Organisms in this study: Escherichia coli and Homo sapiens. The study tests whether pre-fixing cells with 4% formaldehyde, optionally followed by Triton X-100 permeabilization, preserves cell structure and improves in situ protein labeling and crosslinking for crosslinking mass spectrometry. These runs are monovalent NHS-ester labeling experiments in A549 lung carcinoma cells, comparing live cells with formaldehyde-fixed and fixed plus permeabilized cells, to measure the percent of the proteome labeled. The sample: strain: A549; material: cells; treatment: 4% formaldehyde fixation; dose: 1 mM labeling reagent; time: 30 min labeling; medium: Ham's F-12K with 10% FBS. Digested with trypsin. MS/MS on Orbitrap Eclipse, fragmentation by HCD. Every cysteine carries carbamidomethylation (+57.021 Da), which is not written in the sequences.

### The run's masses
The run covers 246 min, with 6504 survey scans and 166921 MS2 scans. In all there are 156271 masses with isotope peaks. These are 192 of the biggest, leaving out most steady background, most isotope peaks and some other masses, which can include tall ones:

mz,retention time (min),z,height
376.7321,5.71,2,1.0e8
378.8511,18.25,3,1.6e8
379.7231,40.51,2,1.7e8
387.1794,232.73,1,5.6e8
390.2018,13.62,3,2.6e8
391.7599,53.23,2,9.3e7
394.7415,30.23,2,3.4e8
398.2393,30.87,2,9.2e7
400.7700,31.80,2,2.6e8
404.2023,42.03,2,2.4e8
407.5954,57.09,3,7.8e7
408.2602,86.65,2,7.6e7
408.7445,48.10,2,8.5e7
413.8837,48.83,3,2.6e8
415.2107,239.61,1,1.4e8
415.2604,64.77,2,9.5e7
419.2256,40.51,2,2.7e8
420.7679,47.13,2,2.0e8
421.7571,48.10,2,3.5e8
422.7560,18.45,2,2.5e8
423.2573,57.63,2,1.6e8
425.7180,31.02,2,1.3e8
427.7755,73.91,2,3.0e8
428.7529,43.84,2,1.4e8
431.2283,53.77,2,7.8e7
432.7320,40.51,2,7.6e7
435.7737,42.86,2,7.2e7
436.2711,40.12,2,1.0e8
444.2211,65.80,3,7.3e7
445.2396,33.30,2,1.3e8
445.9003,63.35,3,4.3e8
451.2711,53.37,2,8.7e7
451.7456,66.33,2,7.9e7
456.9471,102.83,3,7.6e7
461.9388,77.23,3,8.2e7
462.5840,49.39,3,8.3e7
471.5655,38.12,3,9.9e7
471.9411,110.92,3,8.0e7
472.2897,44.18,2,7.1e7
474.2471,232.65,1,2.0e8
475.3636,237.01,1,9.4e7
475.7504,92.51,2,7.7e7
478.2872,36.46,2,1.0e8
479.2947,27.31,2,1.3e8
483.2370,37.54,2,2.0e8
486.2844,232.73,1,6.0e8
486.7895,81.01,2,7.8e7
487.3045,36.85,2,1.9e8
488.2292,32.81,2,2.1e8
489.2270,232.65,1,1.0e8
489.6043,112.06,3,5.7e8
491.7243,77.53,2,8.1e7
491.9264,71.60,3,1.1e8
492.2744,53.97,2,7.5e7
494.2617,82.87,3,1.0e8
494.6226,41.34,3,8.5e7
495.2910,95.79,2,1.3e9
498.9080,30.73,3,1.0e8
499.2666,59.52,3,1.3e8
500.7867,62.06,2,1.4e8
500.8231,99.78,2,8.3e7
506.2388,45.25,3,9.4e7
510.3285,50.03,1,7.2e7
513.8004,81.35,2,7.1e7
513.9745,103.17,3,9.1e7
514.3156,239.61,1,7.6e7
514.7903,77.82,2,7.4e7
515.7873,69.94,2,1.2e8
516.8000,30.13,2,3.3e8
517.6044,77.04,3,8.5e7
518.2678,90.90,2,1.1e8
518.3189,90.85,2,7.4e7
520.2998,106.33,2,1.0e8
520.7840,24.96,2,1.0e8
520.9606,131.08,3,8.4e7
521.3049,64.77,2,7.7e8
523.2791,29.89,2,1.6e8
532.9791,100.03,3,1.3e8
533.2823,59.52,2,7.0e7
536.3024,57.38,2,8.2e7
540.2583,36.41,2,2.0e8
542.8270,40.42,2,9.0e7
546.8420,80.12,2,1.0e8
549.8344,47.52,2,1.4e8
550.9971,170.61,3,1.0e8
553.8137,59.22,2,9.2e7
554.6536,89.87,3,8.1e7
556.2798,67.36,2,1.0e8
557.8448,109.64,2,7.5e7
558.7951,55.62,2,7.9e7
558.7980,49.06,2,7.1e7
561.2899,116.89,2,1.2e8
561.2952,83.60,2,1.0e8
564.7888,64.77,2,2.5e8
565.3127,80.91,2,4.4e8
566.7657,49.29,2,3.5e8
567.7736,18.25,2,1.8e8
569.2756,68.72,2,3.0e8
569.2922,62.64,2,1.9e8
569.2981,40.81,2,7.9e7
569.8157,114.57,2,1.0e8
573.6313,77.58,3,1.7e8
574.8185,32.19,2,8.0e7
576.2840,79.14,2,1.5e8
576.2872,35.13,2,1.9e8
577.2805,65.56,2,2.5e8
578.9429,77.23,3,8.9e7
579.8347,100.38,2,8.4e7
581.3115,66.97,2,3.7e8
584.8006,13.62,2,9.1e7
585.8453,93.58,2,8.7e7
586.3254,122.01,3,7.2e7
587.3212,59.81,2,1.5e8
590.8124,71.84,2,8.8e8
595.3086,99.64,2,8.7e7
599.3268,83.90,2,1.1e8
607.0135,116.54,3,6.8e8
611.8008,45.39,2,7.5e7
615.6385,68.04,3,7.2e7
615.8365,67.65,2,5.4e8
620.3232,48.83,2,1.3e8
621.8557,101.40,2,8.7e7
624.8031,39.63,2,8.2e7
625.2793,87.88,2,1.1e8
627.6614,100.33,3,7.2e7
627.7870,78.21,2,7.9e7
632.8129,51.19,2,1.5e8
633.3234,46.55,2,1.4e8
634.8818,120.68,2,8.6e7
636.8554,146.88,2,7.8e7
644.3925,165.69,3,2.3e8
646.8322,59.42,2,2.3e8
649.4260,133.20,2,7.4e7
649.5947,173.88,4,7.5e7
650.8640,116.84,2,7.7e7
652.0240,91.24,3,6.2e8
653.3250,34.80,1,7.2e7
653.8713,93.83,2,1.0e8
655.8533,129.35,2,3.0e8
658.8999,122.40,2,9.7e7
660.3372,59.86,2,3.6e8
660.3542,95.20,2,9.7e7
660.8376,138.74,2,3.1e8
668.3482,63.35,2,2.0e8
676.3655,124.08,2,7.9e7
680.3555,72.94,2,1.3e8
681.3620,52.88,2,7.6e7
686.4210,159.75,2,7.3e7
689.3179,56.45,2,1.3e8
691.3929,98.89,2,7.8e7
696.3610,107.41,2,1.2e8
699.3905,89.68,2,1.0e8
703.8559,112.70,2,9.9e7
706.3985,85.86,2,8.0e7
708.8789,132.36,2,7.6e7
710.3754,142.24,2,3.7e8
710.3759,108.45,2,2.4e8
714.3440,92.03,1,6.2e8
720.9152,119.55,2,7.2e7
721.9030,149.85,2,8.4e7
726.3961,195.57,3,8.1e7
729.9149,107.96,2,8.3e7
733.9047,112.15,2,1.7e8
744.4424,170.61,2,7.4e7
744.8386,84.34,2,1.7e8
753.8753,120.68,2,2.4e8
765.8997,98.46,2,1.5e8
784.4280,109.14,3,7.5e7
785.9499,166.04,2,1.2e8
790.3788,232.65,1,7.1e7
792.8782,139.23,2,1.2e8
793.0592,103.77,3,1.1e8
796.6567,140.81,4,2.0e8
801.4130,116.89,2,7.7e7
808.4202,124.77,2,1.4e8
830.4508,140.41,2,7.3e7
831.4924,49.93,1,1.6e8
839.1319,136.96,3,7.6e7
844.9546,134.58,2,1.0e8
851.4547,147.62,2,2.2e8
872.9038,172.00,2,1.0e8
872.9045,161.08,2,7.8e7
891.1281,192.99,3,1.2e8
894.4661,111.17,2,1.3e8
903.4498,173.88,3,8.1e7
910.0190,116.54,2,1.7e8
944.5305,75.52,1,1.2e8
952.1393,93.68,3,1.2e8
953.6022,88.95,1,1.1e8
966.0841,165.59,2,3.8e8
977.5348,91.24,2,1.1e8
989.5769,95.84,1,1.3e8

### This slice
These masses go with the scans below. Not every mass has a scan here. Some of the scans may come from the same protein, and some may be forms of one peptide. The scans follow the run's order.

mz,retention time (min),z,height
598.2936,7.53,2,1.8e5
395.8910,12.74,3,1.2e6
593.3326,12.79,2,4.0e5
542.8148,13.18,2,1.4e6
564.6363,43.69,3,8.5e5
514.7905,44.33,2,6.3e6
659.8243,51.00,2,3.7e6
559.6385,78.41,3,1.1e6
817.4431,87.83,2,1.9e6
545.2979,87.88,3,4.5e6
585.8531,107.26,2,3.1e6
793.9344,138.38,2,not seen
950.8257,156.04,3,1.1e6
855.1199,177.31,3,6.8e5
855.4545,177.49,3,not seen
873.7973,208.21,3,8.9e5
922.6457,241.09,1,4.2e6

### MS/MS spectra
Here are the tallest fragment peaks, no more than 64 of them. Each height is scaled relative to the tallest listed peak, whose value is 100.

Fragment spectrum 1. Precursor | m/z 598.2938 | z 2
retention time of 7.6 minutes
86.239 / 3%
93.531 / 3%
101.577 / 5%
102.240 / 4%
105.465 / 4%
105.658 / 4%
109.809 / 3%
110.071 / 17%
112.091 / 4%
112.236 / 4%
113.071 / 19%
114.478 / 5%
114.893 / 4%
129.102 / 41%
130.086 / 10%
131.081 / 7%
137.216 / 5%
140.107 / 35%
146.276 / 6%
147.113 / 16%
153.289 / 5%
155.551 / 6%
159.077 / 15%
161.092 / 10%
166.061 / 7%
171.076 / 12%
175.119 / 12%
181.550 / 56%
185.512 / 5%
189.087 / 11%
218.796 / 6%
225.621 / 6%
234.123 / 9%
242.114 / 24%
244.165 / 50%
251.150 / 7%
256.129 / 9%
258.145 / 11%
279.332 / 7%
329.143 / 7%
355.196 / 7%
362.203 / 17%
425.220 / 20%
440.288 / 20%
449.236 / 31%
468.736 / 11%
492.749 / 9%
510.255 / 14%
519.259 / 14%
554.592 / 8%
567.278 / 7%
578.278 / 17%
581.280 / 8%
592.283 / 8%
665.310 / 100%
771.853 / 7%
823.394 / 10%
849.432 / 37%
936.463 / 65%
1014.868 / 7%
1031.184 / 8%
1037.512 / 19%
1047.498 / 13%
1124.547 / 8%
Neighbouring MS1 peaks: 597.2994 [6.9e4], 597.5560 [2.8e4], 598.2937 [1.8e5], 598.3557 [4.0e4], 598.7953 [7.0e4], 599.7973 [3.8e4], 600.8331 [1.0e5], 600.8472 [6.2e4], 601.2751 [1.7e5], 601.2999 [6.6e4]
Putative peptide: ASTSK[Propionyl]SESSQK
Confidence in the match: good
Peak annotations: {"129.102": "y1-18", "130.086": "y1-17", "131.081": "a2", "147.113": "y1", "159.077": "b2", "161.092": "int. ST-28", "171.076": "int. ST-18", "189.087": "int. ST", "242.114": "b3-18", "258.145": "y2-17", "329.143": "b4-18", "362.203": "y3", "425.220": "y7^2+", "449.236": "y4", "468.736": "y8^2+", "510.255": "y9-18^2+", "519.259": "y9^2+", "578.278": "y5", "665.310": "y6", "849.432": "y7", "936.463": "y8", "1037.512": "y9", "1124.547": "y10"}

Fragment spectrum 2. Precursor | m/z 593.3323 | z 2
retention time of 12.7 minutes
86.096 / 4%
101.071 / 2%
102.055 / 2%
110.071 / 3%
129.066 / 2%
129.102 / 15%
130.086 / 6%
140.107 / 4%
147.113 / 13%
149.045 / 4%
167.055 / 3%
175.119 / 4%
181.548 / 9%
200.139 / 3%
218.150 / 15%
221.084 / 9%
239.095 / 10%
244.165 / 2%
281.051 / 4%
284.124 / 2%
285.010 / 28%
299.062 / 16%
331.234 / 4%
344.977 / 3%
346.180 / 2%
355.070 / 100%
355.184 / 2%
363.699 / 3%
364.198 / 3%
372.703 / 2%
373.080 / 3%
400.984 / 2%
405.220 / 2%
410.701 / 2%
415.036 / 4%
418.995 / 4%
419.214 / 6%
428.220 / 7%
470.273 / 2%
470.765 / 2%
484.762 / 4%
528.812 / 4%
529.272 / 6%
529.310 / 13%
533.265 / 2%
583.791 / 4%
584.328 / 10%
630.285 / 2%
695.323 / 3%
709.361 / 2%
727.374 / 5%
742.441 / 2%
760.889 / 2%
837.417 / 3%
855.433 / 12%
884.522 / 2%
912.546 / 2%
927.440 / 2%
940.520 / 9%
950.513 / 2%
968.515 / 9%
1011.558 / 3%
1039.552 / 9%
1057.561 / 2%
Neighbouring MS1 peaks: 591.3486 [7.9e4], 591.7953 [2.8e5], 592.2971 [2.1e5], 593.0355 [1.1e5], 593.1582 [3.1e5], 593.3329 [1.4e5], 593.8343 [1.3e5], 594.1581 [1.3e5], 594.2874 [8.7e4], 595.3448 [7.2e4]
Putative peptide: EK[Propionyl]RQEQIAK
Confidence in the match: good
Peak annotations: {"86.096": "imm. L/I", "101.071": "imm. Q", "102.055": "a1", "129.102": "y1-18", "130.086": "y1-17", "147.113": "y1", "200.139": "y2-18", "218.150": "y2", "331.234": "y3", "355.184": "b5-18^2+", "419.214": "b6-18^2+", "428.220": "b6^2+", "470.273": "b3", "484.762": "b7^2+", "528.812": "y8^2+", "584.328": "precursor-18^2+", "709.361": "b5-18", "727.374": "b5", "837.417": "b6-18", "855.433": "b6", "940.520": "a7", "950.513": "b7-18", "968.515": "b7", "1011.558": "a8", "1039.552": "b8"}

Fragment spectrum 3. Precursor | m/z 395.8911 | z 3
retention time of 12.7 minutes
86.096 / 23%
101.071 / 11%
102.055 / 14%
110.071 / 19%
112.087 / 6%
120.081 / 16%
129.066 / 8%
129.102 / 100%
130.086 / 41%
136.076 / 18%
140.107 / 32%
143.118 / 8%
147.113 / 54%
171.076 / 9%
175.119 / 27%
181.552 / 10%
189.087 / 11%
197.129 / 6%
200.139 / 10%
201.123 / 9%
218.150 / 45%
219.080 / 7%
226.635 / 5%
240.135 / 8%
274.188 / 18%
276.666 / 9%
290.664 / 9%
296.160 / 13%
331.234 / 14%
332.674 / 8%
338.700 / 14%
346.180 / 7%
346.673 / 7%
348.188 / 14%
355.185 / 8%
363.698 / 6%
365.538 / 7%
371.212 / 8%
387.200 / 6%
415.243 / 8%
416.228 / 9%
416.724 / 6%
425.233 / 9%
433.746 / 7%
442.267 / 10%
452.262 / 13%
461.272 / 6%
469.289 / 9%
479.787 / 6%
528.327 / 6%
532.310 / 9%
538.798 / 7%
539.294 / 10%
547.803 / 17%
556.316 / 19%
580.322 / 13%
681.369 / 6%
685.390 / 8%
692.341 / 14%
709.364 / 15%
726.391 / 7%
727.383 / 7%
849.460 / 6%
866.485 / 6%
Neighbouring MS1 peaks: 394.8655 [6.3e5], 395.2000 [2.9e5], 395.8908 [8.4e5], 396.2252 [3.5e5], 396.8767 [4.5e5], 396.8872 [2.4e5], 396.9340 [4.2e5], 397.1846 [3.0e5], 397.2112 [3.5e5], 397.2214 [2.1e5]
The same neutral mass as scan 2, in a different charge state and at about the same time. Shared peaks include scan 2's b5, y1, y2 and y3.
Putative peptide: EK[Propionyl]RQEQIAK
Confidence in the match: good
Peak annotations: {"86.096": "imm. L/I", "101.071": "imm. Q", "102.055": "a1", "112.087": "imm. R-17", "129.102": "y1-18", "130.086": "y1-17", "147.113": "y1", "200.139": "y2-18", "201.123": "y2-17", "218.150": "y2", "226.635": "b3-18^2+", "290.664": "b4-18^2+", "296.160": "b2-18", "331.234": "y3", "355.185": "b5-18^2+", "442.267": "y4-17", "452.262": "b3-18", "469.289": "int. K[Propionyl]RQ", "580.322": "b4-18", "709.364": "b5-18", "727.383": "b5"}

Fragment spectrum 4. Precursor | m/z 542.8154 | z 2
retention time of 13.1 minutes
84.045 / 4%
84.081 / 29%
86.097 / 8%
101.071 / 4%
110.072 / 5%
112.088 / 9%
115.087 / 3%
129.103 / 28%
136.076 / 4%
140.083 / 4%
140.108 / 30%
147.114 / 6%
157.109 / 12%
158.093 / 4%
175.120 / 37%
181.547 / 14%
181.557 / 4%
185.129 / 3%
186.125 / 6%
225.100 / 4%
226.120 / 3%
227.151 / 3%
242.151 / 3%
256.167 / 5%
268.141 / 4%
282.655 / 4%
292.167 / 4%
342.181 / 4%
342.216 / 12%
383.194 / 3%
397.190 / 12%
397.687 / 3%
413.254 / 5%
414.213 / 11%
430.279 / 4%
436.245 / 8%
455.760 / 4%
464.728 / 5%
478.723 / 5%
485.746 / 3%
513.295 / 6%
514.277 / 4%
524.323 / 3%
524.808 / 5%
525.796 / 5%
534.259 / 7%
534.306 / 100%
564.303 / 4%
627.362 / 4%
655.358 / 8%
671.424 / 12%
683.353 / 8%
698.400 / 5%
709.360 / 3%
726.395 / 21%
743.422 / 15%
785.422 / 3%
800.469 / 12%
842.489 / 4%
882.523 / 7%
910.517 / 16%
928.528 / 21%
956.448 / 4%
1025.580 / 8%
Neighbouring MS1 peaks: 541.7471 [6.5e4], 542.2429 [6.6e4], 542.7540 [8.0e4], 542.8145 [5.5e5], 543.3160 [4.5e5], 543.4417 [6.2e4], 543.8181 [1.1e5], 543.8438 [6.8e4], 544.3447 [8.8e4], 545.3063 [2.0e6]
Putative peptide: RQEQIAK[Propionyl]R
Confidence in the match: good
Peak annotations: {"84.045": "imm. E-18", "86.097": "imm. L/I", "101.071": "imm. Q", "112.088": "imm. R-17", "157.109": "y1-18", "158.093": "y1-17", "175.120": "y1", "185.129": "int. IA", "242.151": "int. QI", "256.167": "int. AK[Propionyl]", "268.141": "b2-17", "342.216": "y2-17", "397.190": "b3-17", "413.254": "y3-17", "414.213": "b3", "430.279": "y3", "455.760": "b7^2+", "534.306": "precursor-17^2+", "627.362": "a5", "655.358": "b5", "671.424": "y5", "698.400": "a6", "726.395": "b6", "800.469": "y6", "882.523": "a7", "910.517": "b7", "928.528": "y7"}

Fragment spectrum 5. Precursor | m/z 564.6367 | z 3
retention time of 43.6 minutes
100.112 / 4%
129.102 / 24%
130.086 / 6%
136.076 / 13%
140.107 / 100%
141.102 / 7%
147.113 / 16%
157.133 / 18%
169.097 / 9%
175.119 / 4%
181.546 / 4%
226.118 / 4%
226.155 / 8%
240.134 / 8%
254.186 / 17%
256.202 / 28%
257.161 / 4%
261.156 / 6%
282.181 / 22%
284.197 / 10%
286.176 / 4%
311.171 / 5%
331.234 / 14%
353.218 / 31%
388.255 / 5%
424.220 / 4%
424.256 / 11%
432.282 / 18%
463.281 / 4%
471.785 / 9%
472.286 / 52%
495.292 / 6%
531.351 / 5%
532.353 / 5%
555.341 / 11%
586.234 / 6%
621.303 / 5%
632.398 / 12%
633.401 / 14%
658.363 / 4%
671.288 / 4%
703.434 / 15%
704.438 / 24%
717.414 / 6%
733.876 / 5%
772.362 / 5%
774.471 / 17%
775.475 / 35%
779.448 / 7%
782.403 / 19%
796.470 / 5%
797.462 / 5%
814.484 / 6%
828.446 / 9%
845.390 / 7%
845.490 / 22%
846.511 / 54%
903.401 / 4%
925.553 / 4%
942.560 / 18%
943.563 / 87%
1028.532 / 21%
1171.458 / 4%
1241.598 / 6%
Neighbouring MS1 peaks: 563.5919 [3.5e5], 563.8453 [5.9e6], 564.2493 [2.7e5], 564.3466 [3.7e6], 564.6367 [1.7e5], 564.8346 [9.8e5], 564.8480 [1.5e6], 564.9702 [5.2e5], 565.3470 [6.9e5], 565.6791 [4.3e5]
Putative peptide: KPPKPQLMANYYNK
Confidence in the match: good
Peak annotations: {"129.102": "y1-18", "130.086": "y1-17", "136.076": "imm. Y", "147.113": "y1", "226.155": "b2", "261.156": "y2", "424.220": "y3", "621.303": "y10^2+", "733.876": "y12^2+", "772.362": "y6", "782.403": "y13^2+", "903.401": "y7", "1241.598": "y10"}
Probably co-isolated: APLAAPFKRR (2+, m/z 563.85): b2 169.097, y1 175.119, b3 282.181, b4 353.218, b5 424.256, y5 703.434, y6 774.471, b8 796.470

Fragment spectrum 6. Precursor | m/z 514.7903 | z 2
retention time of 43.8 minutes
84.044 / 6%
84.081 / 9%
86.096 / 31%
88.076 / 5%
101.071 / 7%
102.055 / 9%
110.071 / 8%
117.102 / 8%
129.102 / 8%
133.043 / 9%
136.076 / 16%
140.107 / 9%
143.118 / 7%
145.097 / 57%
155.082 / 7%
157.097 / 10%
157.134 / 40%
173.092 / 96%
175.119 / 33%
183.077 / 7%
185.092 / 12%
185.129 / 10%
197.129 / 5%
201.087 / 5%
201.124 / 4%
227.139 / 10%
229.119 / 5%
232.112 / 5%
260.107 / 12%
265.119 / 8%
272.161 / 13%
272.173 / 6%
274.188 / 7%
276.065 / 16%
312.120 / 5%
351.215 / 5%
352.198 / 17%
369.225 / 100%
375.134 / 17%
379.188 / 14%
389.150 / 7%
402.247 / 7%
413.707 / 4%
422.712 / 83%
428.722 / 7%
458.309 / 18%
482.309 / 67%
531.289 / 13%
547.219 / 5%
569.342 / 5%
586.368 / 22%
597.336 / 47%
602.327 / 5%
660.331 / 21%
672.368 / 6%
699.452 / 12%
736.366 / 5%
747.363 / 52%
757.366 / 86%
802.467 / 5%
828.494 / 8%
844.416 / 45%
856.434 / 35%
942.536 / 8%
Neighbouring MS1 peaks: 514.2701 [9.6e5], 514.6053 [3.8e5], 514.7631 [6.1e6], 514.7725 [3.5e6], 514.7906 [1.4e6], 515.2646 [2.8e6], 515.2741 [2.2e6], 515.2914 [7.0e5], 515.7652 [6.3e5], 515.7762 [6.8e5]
Putative peptide: EAELQK[Propionyl]VR
Confidence in the match: fair
Peak annotations: {"84.044": "imm. E-18", "86.096": "imm. L/I", "101.071": "imm. Q", "102.055": "a1", "173.092": "a2", "175.119": "y1", "183.077": "b2-18", "201.087": "b2", "274.188": "y2", "312.120": "b3-18", "458.309": "y3", "569.342": "y4-17", "586.368": "y4", "699.452": "y5", "828.494": "y6"}

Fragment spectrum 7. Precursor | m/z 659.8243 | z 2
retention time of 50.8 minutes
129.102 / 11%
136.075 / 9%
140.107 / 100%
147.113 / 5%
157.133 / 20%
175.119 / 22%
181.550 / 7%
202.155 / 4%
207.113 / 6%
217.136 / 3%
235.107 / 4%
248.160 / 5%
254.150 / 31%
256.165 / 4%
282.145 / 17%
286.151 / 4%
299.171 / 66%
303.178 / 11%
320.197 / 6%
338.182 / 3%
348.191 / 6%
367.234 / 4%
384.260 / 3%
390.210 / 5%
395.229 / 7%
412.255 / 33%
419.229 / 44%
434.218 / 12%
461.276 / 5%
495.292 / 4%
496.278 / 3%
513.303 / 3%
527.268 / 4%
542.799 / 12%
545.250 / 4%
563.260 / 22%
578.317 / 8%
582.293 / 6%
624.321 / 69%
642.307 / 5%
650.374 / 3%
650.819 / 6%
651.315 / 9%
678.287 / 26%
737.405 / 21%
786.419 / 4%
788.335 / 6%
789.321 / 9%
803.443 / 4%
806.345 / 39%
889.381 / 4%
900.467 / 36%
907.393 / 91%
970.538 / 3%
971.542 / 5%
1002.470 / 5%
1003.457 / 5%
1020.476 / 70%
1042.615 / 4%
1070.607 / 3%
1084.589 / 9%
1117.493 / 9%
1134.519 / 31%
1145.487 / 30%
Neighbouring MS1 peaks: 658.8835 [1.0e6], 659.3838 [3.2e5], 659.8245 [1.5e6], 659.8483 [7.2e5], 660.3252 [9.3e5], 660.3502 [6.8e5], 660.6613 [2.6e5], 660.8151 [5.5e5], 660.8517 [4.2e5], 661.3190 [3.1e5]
Putative peptide: K[Propionyl]NLTQDEMQR
Confidence in the match: good
Peak annotations: {"157.133": "a1", "175.119": "y1", "282.145": "b2-17", "286.151": "y2-17", "299.171": "b2", "303.178": "y2", "384.260": "a3", "395.229": "b3-17", "412.255": "b3", "434.218": "y3", "495.292": "b4-18", "496.278": "b4-17", "513.303": "b4", "545.250": "y4-18", "563.260": "y4", "650.819": "precursor-18^2+", "651.315": "precursor-17^2+", "678.287": "y5", "788.335": "y6-18", "789.321": "y6-17", "806.345": "y6", "889.381": "y7-18", "907.393": "y7", "1002.470": "y8-18", "1003.457": "y8-17", "1020.476": "y8", "1117.493": "y9-17", "1134.519": "y9"}

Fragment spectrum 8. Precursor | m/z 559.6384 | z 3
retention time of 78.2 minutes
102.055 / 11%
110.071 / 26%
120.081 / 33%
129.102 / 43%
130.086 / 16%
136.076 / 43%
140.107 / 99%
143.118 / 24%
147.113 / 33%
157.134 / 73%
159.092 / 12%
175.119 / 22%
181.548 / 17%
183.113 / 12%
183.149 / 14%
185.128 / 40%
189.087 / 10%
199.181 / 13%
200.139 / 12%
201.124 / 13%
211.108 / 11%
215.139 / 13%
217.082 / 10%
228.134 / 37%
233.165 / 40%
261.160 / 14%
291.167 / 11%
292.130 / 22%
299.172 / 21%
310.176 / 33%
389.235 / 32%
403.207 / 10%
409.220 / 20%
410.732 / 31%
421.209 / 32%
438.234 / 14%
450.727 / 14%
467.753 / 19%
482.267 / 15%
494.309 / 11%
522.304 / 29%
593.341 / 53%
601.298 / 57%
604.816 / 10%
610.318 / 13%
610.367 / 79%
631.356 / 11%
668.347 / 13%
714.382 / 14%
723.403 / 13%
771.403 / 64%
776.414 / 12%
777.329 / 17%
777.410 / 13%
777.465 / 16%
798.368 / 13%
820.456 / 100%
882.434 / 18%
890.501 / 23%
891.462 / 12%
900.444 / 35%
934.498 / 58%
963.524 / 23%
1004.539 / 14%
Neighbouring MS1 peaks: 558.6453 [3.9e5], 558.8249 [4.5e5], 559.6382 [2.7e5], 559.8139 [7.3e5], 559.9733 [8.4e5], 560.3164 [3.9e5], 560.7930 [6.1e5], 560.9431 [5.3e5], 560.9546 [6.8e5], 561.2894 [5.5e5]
Putative peptide: [Propionyl]-KSHLAK[Propionyl]EGLYQYK
Confidence in the match: tentative
Runners-up: K[Propionyl]SHLAK[Propionyl]EGLYQYK, tentative
Positional isomers that this scan does not fully resolve.
Peak annotations (top candidate): {"102.055": "imm. E", "110.071": "imm. H", "129.102": "y1-18", "130.086": "y1-17", "136.076": "imm. Y", "147.113": "y1", "157.134": "a1", "185.128": "b1", "211.108": "y3-17^2+", "292.130": "int. YQ", "310.176": "y2", "389.235": "b6^2+", "409.220": "b3", "421.209": "y3-17", "438.234": "y3", "450.727": "y7^2+", "482.267": "b8^2+", "494.309": "a4", "522.304": "b4", "593.341": "b5", "601.298": "y4", "714.382": "y5", "771.403": "y6", "777.465": "b6", "882.434": "y7-18", "900.444": "y7", "963.524": "b8"}

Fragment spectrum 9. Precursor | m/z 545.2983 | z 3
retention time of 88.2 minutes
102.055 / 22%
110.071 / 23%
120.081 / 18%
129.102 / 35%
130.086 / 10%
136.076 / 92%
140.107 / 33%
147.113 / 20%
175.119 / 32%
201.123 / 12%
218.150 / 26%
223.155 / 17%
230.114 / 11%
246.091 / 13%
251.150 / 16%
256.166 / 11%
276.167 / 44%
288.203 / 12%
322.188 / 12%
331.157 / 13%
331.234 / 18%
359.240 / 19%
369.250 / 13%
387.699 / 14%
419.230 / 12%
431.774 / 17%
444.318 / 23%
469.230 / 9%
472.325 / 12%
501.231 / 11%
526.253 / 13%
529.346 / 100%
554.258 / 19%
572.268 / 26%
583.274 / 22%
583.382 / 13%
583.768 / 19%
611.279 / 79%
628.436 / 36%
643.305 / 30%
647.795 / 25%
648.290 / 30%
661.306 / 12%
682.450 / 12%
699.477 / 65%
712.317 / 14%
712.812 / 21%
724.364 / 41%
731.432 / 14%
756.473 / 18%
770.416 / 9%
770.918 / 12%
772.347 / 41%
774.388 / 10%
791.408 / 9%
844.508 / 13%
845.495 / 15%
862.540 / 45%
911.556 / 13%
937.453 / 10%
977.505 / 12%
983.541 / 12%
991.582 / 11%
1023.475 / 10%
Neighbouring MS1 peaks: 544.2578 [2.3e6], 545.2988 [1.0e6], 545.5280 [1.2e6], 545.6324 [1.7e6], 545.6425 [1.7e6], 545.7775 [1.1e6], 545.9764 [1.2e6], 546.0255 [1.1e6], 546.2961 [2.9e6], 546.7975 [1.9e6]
Putative peptide: NKEEAAEYAK[Propionyl]LLAK
Confidence in the match: good
Peak annotations: {"102.055": "imm. E", "129.102": "y1-18", "130.086": "y1-17", "136.076": "imm. Y", "147.113": "y1", "201.123": "y2-17", "218.150": "y2", "331.234": "y3", "369.250": "int. AK[Propionyl]L", "419.230": "int. YAK[Propionyl]", "431.774": "y7^2+", "444.318": "y4", "501.231": "b4", "554.258": "b5-18", "572.268": "b5", "628.436": "y5", "643.305": "b6", "682.450": "y6-17", "699.477": "y6", "772.347": "b7", "862.540": "y7", "991.582": "y8"}

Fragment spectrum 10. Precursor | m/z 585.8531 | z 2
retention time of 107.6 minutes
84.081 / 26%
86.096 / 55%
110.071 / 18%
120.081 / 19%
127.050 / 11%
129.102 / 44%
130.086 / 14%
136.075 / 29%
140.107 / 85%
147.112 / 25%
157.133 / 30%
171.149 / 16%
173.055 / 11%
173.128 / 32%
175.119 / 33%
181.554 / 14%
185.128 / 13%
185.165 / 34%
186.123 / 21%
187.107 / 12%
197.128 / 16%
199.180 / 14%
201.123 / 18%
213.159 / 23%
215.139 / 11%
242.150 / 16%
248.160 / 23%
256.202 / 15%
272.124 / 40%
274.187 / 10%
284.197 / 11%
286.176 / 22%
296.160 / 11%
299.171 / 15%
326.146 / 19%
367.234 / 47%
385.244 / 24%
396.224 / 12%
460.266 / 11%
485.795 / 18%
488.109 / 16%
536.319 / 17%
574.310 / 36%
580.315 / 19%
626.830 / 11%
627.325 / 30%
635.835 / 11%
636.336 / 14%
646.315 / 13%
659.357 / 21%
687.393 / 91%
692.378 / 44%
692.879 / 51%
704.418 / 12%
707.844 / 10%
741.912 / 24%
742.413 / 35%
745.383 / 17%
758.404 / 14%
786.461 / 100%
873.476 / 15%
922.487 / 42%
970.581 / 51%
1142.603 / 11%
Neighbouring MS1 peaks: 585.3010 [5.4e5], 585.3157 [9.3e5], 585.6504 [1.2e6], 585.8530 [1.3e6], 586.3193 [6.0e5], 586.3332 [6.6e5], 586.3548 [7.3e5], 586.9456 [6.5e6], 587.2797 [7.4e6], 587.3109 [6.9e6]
Putative peptide: VTK[Propionyl]VLNWVR
Confidence in the match: good
Peak annotations: {"86.096": "imm. L/I", "173.128": "a2", "175.119": "y1", "201.123": "b2", "274.187": "y2", "367.234": "b3-18", "385.244": "b3", "460.266": "y3", "485.795": "y7^2+", "536.319": "y8^2+", "574.310": "y4", "687.393": "y5", "786.461": "y6", "970.581": "y7"}

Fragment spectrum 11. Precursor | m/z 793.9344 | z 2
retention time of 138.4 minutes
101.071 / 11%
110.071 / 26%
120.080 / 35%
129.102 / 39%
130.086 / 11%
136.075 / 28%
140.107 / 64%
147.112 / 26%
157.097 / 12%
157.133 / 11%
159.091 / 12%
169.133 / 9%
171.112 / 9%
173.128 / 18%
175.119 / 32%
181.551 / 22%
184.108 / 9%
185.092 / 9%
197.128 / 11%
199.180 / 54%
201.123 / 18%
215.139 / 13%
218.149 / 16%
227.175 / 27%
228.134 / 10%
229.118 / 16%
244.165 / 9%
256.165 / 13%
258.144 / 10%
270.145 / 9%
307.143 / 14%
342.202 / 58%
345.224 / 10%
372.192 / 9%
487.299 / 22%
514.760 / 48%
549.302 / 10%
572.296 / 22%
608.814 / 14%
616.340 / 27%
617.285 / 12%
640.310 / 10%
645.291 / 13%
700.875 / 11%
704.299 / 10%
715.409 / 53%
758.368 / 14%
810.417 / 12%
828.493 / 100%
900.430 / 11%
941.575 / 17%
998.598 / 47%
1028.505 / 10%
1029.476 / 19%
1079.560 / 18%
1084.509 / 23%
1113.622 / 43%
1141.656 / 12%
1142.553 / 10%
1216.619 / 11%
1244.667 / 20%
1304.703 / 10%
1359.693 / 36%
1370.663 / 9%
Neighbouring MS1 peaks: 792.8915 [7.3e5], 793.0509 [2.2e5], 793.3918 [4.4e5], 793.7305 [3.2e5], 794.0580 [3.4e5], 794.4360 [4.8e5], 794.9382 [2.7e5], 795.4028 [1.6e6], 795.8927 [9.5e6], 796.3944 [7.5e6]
Putative peptide: LLDMDGIIVEK[Propionyl]QR as its M+1 isotope
Confidence in the match: good
Peak annotations: {"101.071": "imm. Q", "171.112": "int. GI", "175.119": "y1", "199.180": "a2", "201.123": "int. LD-28", "227.175": "b2", "229.118": "int. LD", "342.202": "b3", "487.299": "y3", "616.340": "y4", "645.291": "b6", "715.409": "y5", "758.368": "b7", "828.493": "y6", "941.575": "y7", "998.598": "y8", "1113.622": "y9", "1244.667": "y10", "1359.693": "y11"}

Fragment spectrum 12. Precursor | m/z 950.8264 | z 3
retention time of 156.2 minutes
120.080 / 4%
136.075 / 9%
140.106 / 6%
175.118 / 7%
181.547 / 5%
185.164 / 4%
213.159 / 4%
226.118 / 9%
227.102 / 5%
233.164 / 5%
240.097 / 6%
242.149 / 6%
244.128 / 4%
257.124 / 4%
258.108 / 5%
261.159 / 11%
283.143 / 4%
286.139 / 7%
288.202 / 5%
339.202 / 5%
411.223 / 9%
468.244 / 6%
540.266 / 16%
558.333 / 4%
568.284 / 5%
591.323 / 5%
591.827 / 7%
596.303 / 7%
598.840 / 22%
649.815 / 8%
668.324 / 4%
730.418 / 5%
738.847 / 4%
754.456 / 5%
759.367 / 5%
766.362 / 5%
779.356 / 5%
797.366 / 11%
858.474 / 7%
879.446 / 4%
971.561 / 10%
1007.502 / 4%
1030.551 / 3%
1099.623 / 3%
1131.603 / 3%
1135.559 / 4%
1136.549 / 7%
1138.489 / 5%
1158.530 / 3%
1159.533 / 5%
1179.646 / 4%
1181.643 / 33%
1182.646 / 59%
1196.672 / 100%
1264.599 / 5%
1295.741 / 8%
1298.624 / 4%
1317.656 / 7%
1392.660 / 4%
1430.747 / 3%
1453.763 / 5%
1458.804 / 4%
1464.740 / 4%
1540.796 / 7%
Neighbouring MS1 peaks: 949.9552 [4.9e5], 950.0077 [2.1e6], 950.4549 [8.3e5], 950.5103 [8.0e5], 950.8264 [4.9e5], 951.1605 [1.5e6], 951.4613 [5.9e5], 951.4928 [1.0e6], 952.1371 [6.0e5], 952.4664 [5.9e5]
Putative peptide: EQPEK[Propionyl]EPELQQYVPQLQNNTILR
Confidence in the match: good
Peak annotations: {"136.075": "imm. Y", "175.118": "y1", "226.118": "int. QP", "227.102": "int. PE", "240.097": "b2-18", "242.149": "int. LQ", "257.124": "int. QQ", "258.108": "b2", "288.202": "y2", "339.202": "int. PQL", "411.223": "int. PEK[Propionyl]", "468.244": "int. PELQ", "540.266": "int. PEK[Propionyl]E", "596.303": "int. PELQQ", "598.840": "y10^2+", "668.324": "b5", "730.418": "y6", "759.367": "int. PELQQY", "766.362": "int. PEK[Propionyl]EPE", "779.356": "b6-18", "797.366": "b6", "858.474": "y7", "971.561": "y8", "1099.623": "y9", "1136.549": "b9", "1179.646": "y10-17", "1196.672": "y10", "1264.599": "b10", "1295.741": "y11", "1392.660": "b11", "1458.804": "y12"}

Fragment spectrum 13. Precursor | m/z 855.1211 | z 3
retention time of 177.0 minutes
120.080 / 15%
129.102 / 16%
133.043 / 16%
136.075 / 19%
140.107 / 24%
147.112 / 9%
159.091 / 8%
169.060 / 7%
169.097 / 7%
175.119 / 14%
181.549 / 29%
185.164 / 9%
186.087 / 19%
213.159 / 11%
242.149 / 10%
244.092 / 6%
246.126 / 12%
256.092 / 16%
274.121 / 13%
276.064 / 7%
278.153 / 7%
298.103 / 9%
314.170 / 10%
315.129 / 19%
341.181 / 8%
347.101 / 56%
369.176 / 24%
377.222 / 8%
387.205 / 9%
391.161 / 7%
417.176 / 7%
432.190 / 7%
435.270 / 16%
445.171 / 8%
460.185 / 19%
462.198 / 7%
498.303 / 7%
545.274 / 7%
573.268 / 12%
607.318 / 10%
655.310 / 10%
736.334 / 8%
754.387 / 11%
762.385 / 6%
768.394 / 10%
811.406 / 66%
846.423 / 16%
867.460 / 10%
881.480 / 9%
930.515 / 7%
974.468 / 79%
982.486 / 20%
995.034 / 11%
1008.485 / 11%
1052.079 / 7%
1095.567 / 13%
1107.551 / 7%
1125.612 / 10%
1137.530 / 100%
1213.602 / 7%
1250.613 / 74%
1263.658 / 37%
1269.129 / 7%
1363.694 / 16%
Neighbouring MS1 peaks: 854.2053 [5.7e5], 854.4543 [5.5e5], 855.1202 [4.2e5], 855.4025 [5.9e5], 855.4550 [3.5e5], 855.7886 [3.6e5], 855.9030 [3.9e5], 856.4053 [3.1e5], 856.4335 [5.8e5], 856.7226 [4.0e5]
Putative peptide: ANEFLEVGKK[Propionyl]QPALDVLYDVMK
Confidence in the match: tentative
Runners-up: ANEFLEVGK[Propionyl]KQPALDVLYDVMK, tentative
Positional isomers that this scan does not fully resolve.
Peak annotations (top candidate): {"120.080": "imm. F", "129.102": "y1-18", "136.075": "imm. Y", "147.112": "y1", "169.060": "b2-17", "186.087": "b2", "278.153": "y2", "298.103": "b3-17", "315.129": "b3", "377.222": "y3", "391.161": "int. NEF", "445.171": "b4-17", "462.198": "b4", "498.303": "int. GKK[Propionyl]Q", "655.310": "y5", "768.394": "y6", "867.460": "y7", "930.515": "y16^2+", "982.486": "y8", "995.034": "y17^2+", "1095.567": "y9", "1263.658": "y11"}

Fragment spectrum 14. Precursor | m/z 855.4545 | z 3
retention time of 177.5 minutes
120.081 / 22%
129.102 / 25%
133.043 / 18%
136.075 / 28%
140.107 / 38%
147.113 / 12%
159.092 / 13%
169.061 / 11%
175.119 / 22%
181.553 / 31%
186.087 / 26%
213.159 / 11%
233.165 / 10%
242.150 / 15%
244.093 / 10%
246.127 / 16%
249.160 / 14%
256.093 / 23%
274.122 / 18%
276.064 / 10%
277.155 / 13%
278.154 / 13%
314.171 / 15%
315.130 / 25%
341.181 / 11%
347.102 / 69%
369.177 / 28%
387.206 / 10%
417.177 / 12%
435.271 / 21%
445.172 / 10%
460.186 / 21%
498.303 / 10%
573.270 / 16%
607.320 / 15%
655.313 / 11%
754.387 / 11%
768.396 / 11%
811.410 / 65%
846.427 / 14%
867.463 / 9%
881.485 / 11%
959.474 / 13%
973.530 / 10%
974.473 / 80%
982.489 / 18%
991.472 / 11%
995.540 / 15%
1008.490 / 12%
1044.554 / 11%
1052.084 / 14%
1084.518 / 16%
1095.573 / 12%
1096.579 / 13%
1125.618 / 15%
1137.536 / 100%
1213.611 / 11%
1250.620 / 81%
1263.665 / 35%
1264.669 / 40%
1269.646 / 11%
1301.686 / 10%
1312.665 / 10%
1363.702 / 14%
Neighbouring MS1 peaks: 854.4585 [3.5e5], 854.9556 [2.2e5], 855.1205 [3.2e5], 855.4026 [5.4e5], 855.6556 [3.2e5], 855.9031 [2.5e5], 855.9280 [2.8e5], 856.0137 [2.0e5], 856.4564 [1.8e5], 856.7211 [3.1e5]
Putative peptide: ANEFLEVGK[Propionyl]KQ[Deamidated]PALDVLYDVMK
Confidence in the match: speculative
Runners-up: ANEFLEVGKK[Propionyl]QPALDVLYDVMK as its M+1 isotope, speculative; ANEFLEVGK[Propionyl]KQPALDVLYDVMK as its M+1 isotope, speculative
Peak annotations (top candidate): {"120.081": "imm. F", "129.102": "y1-18", "136.075": "imm. Y", "147.113": "y1", "169.061": "b2-17", "186.087": "b2", "278.154": "y2", "315.130": "b3", "445.172": "b4-17", "655.313": "y5", "768.396": "y6", "867.463": "y7", "881.485": "y15^2+", "982.489": "y8", "995.540": "y17^2+", "1052.084": "y18^2+", "1095.573": "y9", "1096.579": "y9 13C", "1125.618": "y19^2+", "1263.665": "y11", "1264.669": "y11 13C", "1301.686": "b11"}

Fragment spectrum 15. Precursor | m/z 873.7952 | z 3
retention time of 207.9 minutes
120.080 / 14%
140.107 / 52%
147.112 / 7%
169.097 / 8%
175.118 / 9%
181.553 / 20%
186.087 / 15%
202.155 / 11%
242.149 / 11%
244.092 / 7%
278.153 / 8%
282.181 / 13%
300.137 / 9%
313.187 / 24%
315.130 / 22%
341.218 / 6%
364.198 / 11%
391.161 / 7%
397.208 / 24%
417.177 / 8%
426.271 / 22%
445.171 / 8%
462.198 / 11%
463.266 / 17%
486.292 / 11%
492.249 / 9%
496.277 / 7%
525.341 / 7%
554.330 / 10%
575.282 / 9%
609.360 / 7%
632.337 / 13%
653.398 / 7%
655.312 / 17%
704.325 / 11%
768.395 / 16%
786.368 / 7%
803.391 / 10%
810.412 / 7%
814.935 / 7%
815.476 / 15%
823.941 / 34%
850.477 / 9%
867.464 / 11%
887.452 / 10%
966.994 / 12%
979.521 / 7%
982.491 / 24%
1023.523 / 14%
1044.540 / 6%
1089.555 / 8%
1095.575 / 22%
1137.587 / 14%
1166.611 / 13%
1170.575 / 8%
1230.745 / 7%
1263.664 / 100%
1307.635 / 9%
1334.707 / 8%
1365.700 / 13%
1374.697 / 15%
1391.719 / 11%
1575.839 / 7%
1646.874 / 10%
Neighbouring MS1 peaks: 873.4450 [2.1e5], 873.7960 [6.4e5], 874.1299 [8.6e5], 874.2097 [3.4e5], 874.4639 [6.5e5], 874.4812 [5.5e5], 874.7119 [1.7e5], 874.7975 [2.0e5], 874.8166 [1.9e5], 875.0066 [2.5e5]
Putative peptide: ANEFLEVGK[Propionyl]K[Propionyl]QPALDVLYDVMK
Confidence in the match: good
Peak annotations: {"120.080": "imm. F", "147.112": "y1", "169.097": "int. PA", "186.087": "b2", "242.149": "int. GK[Propionyl]", "244.092": "int. NE", "278.153": "y2", "282.181": "int. PAL", "313.187": "int. K[Propionyl]Q", "315.130": "b3", "341.218": "int. VGK[Propionyl]", "391.161": "int. NEF", "397.208": "int. PALD", "426.271": "int. GK[Propionyl]K[Propionyl]", "445.171": "b4-17", "462.198": "b4", "492.249": "y4", "496.277": "int. PALDV", "525.341": "int. VGK[Propionyl]K[Propionyl]", "554.330": "int. GK[Propionyl]K[Propionyl]Q", "575.282": "b5", "609.360": "int. PALDVL", "632.337": "y11^2+", "655.312": "y5", "704.325": "b6", "768.395": "y6", "786.368": "b7-17", "803.391": "b7", "867.464": "y7", "982.491": "y8", "1044.540": "b9", "1095.575": "y9", "1166.611": "y10", "1263.664": "y11", "1374.697": "y12-17", "1391.719": "y12", "1575.839": "y13"}

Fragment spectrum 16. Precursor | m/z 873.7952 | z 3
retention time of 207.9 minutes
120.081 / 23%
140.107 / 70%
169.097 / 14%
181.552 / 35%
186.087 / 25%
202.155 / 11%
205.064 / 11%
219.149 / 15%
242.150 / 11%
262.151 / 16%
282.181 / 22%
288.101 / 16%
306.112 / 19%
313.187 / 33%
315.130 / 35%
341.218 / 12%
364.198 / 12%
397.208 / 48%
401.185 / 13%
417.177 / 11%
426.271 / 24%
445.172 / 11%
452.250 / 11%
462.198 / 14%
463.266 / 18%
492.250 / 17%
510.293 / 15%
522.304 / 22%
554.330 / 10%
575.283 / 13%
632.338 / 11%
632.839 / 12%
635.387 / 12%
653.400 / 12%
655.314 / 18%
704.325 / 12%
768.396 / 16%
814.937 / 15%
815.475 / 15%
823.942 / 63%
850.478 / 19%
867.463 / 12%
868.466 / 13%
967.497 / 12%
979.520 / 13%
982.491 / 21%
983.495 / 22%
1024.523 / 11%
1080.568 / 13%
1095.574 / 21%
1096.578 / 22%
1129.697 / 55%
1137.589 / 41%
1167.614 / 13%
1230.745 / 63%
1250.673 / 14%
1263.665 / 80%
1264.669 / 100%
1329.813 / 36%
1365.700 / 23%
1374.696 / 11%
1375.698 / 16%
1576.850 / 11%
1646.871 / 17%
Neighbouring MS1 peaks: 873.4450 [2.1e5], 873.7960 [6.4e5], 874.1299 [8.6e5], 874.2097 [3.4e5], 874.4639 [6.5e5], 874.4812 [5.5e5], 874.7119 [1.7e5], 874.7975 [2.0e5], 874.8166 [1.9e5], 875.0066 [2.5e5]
The same precursor as scan 15 and at about the same time. Shared peaks include scan 15's y4, y5, y6, y7, y8, y9, y11 and y11^2+.
Putative peptide: ANEFLEVGK[Propionyl]K[Propionyl]QPALDVLYDVMK
Confidence in the match: good
Peak annotations: {"120.081": "imm. F", "186.087": "b2", "282.181": "int. PAL", "315.130": "b3", "341.218": "int. VGK[Propionyl]", "397.208": "int. PALD", "426.271": "int. GK[Propionyl]K[Propionyl]", "445.172": "b4-17", "462.198": "b4", "492.250": "y4", "554.330": "int. GK[Propionyl]K[Propionyl]Q", "575.283": "b5", "632.338": "y11^2+", "632.839": "y11^2+ 13C", "655.314": "y5", "704.325": "b6", "768.396": "y6", "867.463": "y7", "868.466": "y7 13C", "982.491": "y8", "983.495": "y8 13C", "1095.574": "y9", "1096.578": "y9 13C", "1263.665": "y11", "1264.669": "y11 13C", "1374.696": "y12-17", "1375.698": "y12-17 13C"}

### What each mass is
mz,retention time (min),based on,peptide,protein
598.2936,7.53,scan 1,ASTSK[Propionyl]SESSQK,RPS6
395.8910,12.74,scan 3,EK[Propionyl]RQEQIAK,RPS6
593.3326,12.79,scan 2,EK[Propionyl]RQEQIAK,RPS6
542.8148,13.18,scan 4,RQEQIAK[Propionyl]R,RPS6
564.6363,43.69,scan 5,KPPKPQLMANYYNK,EIF3A
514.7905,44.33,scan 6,EAELQK[Propionyl]VR (uncertain),"EIF3A, if the peptide is right"
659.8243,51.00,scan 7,K[Propionyl]NLTQDEMQR,EIF3A
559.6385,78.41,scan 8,[Propionyl]-KSHLAK[Propionyl]EGLYQYK (site uncertain),EIF3A
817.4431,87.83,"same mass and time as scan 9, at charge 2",NKEEAAEYAK[Propionyl]LLAK,RPS6
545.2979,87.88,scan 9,NKEEAAEYAK[Propionyl]LLAK,RPS6
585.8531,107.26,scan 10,VTK[Propionyl]VLNWVR,EIF3A
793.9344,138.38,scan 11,LLDMDGIIVEK[Propionyl]QR as its M+1 isotope,EIF3A
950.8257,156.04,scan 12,EQPEK[Propionyl]EPELQQYVPQLQNNTILR,EIF3A
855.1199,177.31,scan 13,ANEFLEVGKK[Propionyl]QPALDVLYDVMK (site uncertain),EIF3A
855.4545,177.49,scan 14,ANEFLEVGK[Propionyl]KQ[Deamidated]PALDVLYDVMK (only a guess),"EIF3A, if the peptide is right"
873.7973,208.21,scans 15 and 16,ANEFLEVGK[Propionyl]K[Propionyl]QPALDVLYDVMK,EIF3A
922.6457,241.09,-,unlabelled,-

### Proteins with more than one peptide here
- Scans 1, 2, 3, 4 and 9: 4 peptides of Small ribosomal subunit protein eS6 (RPS6, P62753). These scans cover residues 202-215, 222-231 and 239-249 of its 249 residues.
- Scans 5, 7, 8, 10, 11, 12, 13, 15 and 16: 7 peptides of Eukaryotic translation initiation factor 3 subunit A (EIF3A, Q14152). These scans cover residues 15-36, 63-75, 265-278, 308-317, 341-353 and 407-438 of its 1382 residues. Scans 6 and 14 may belong here too.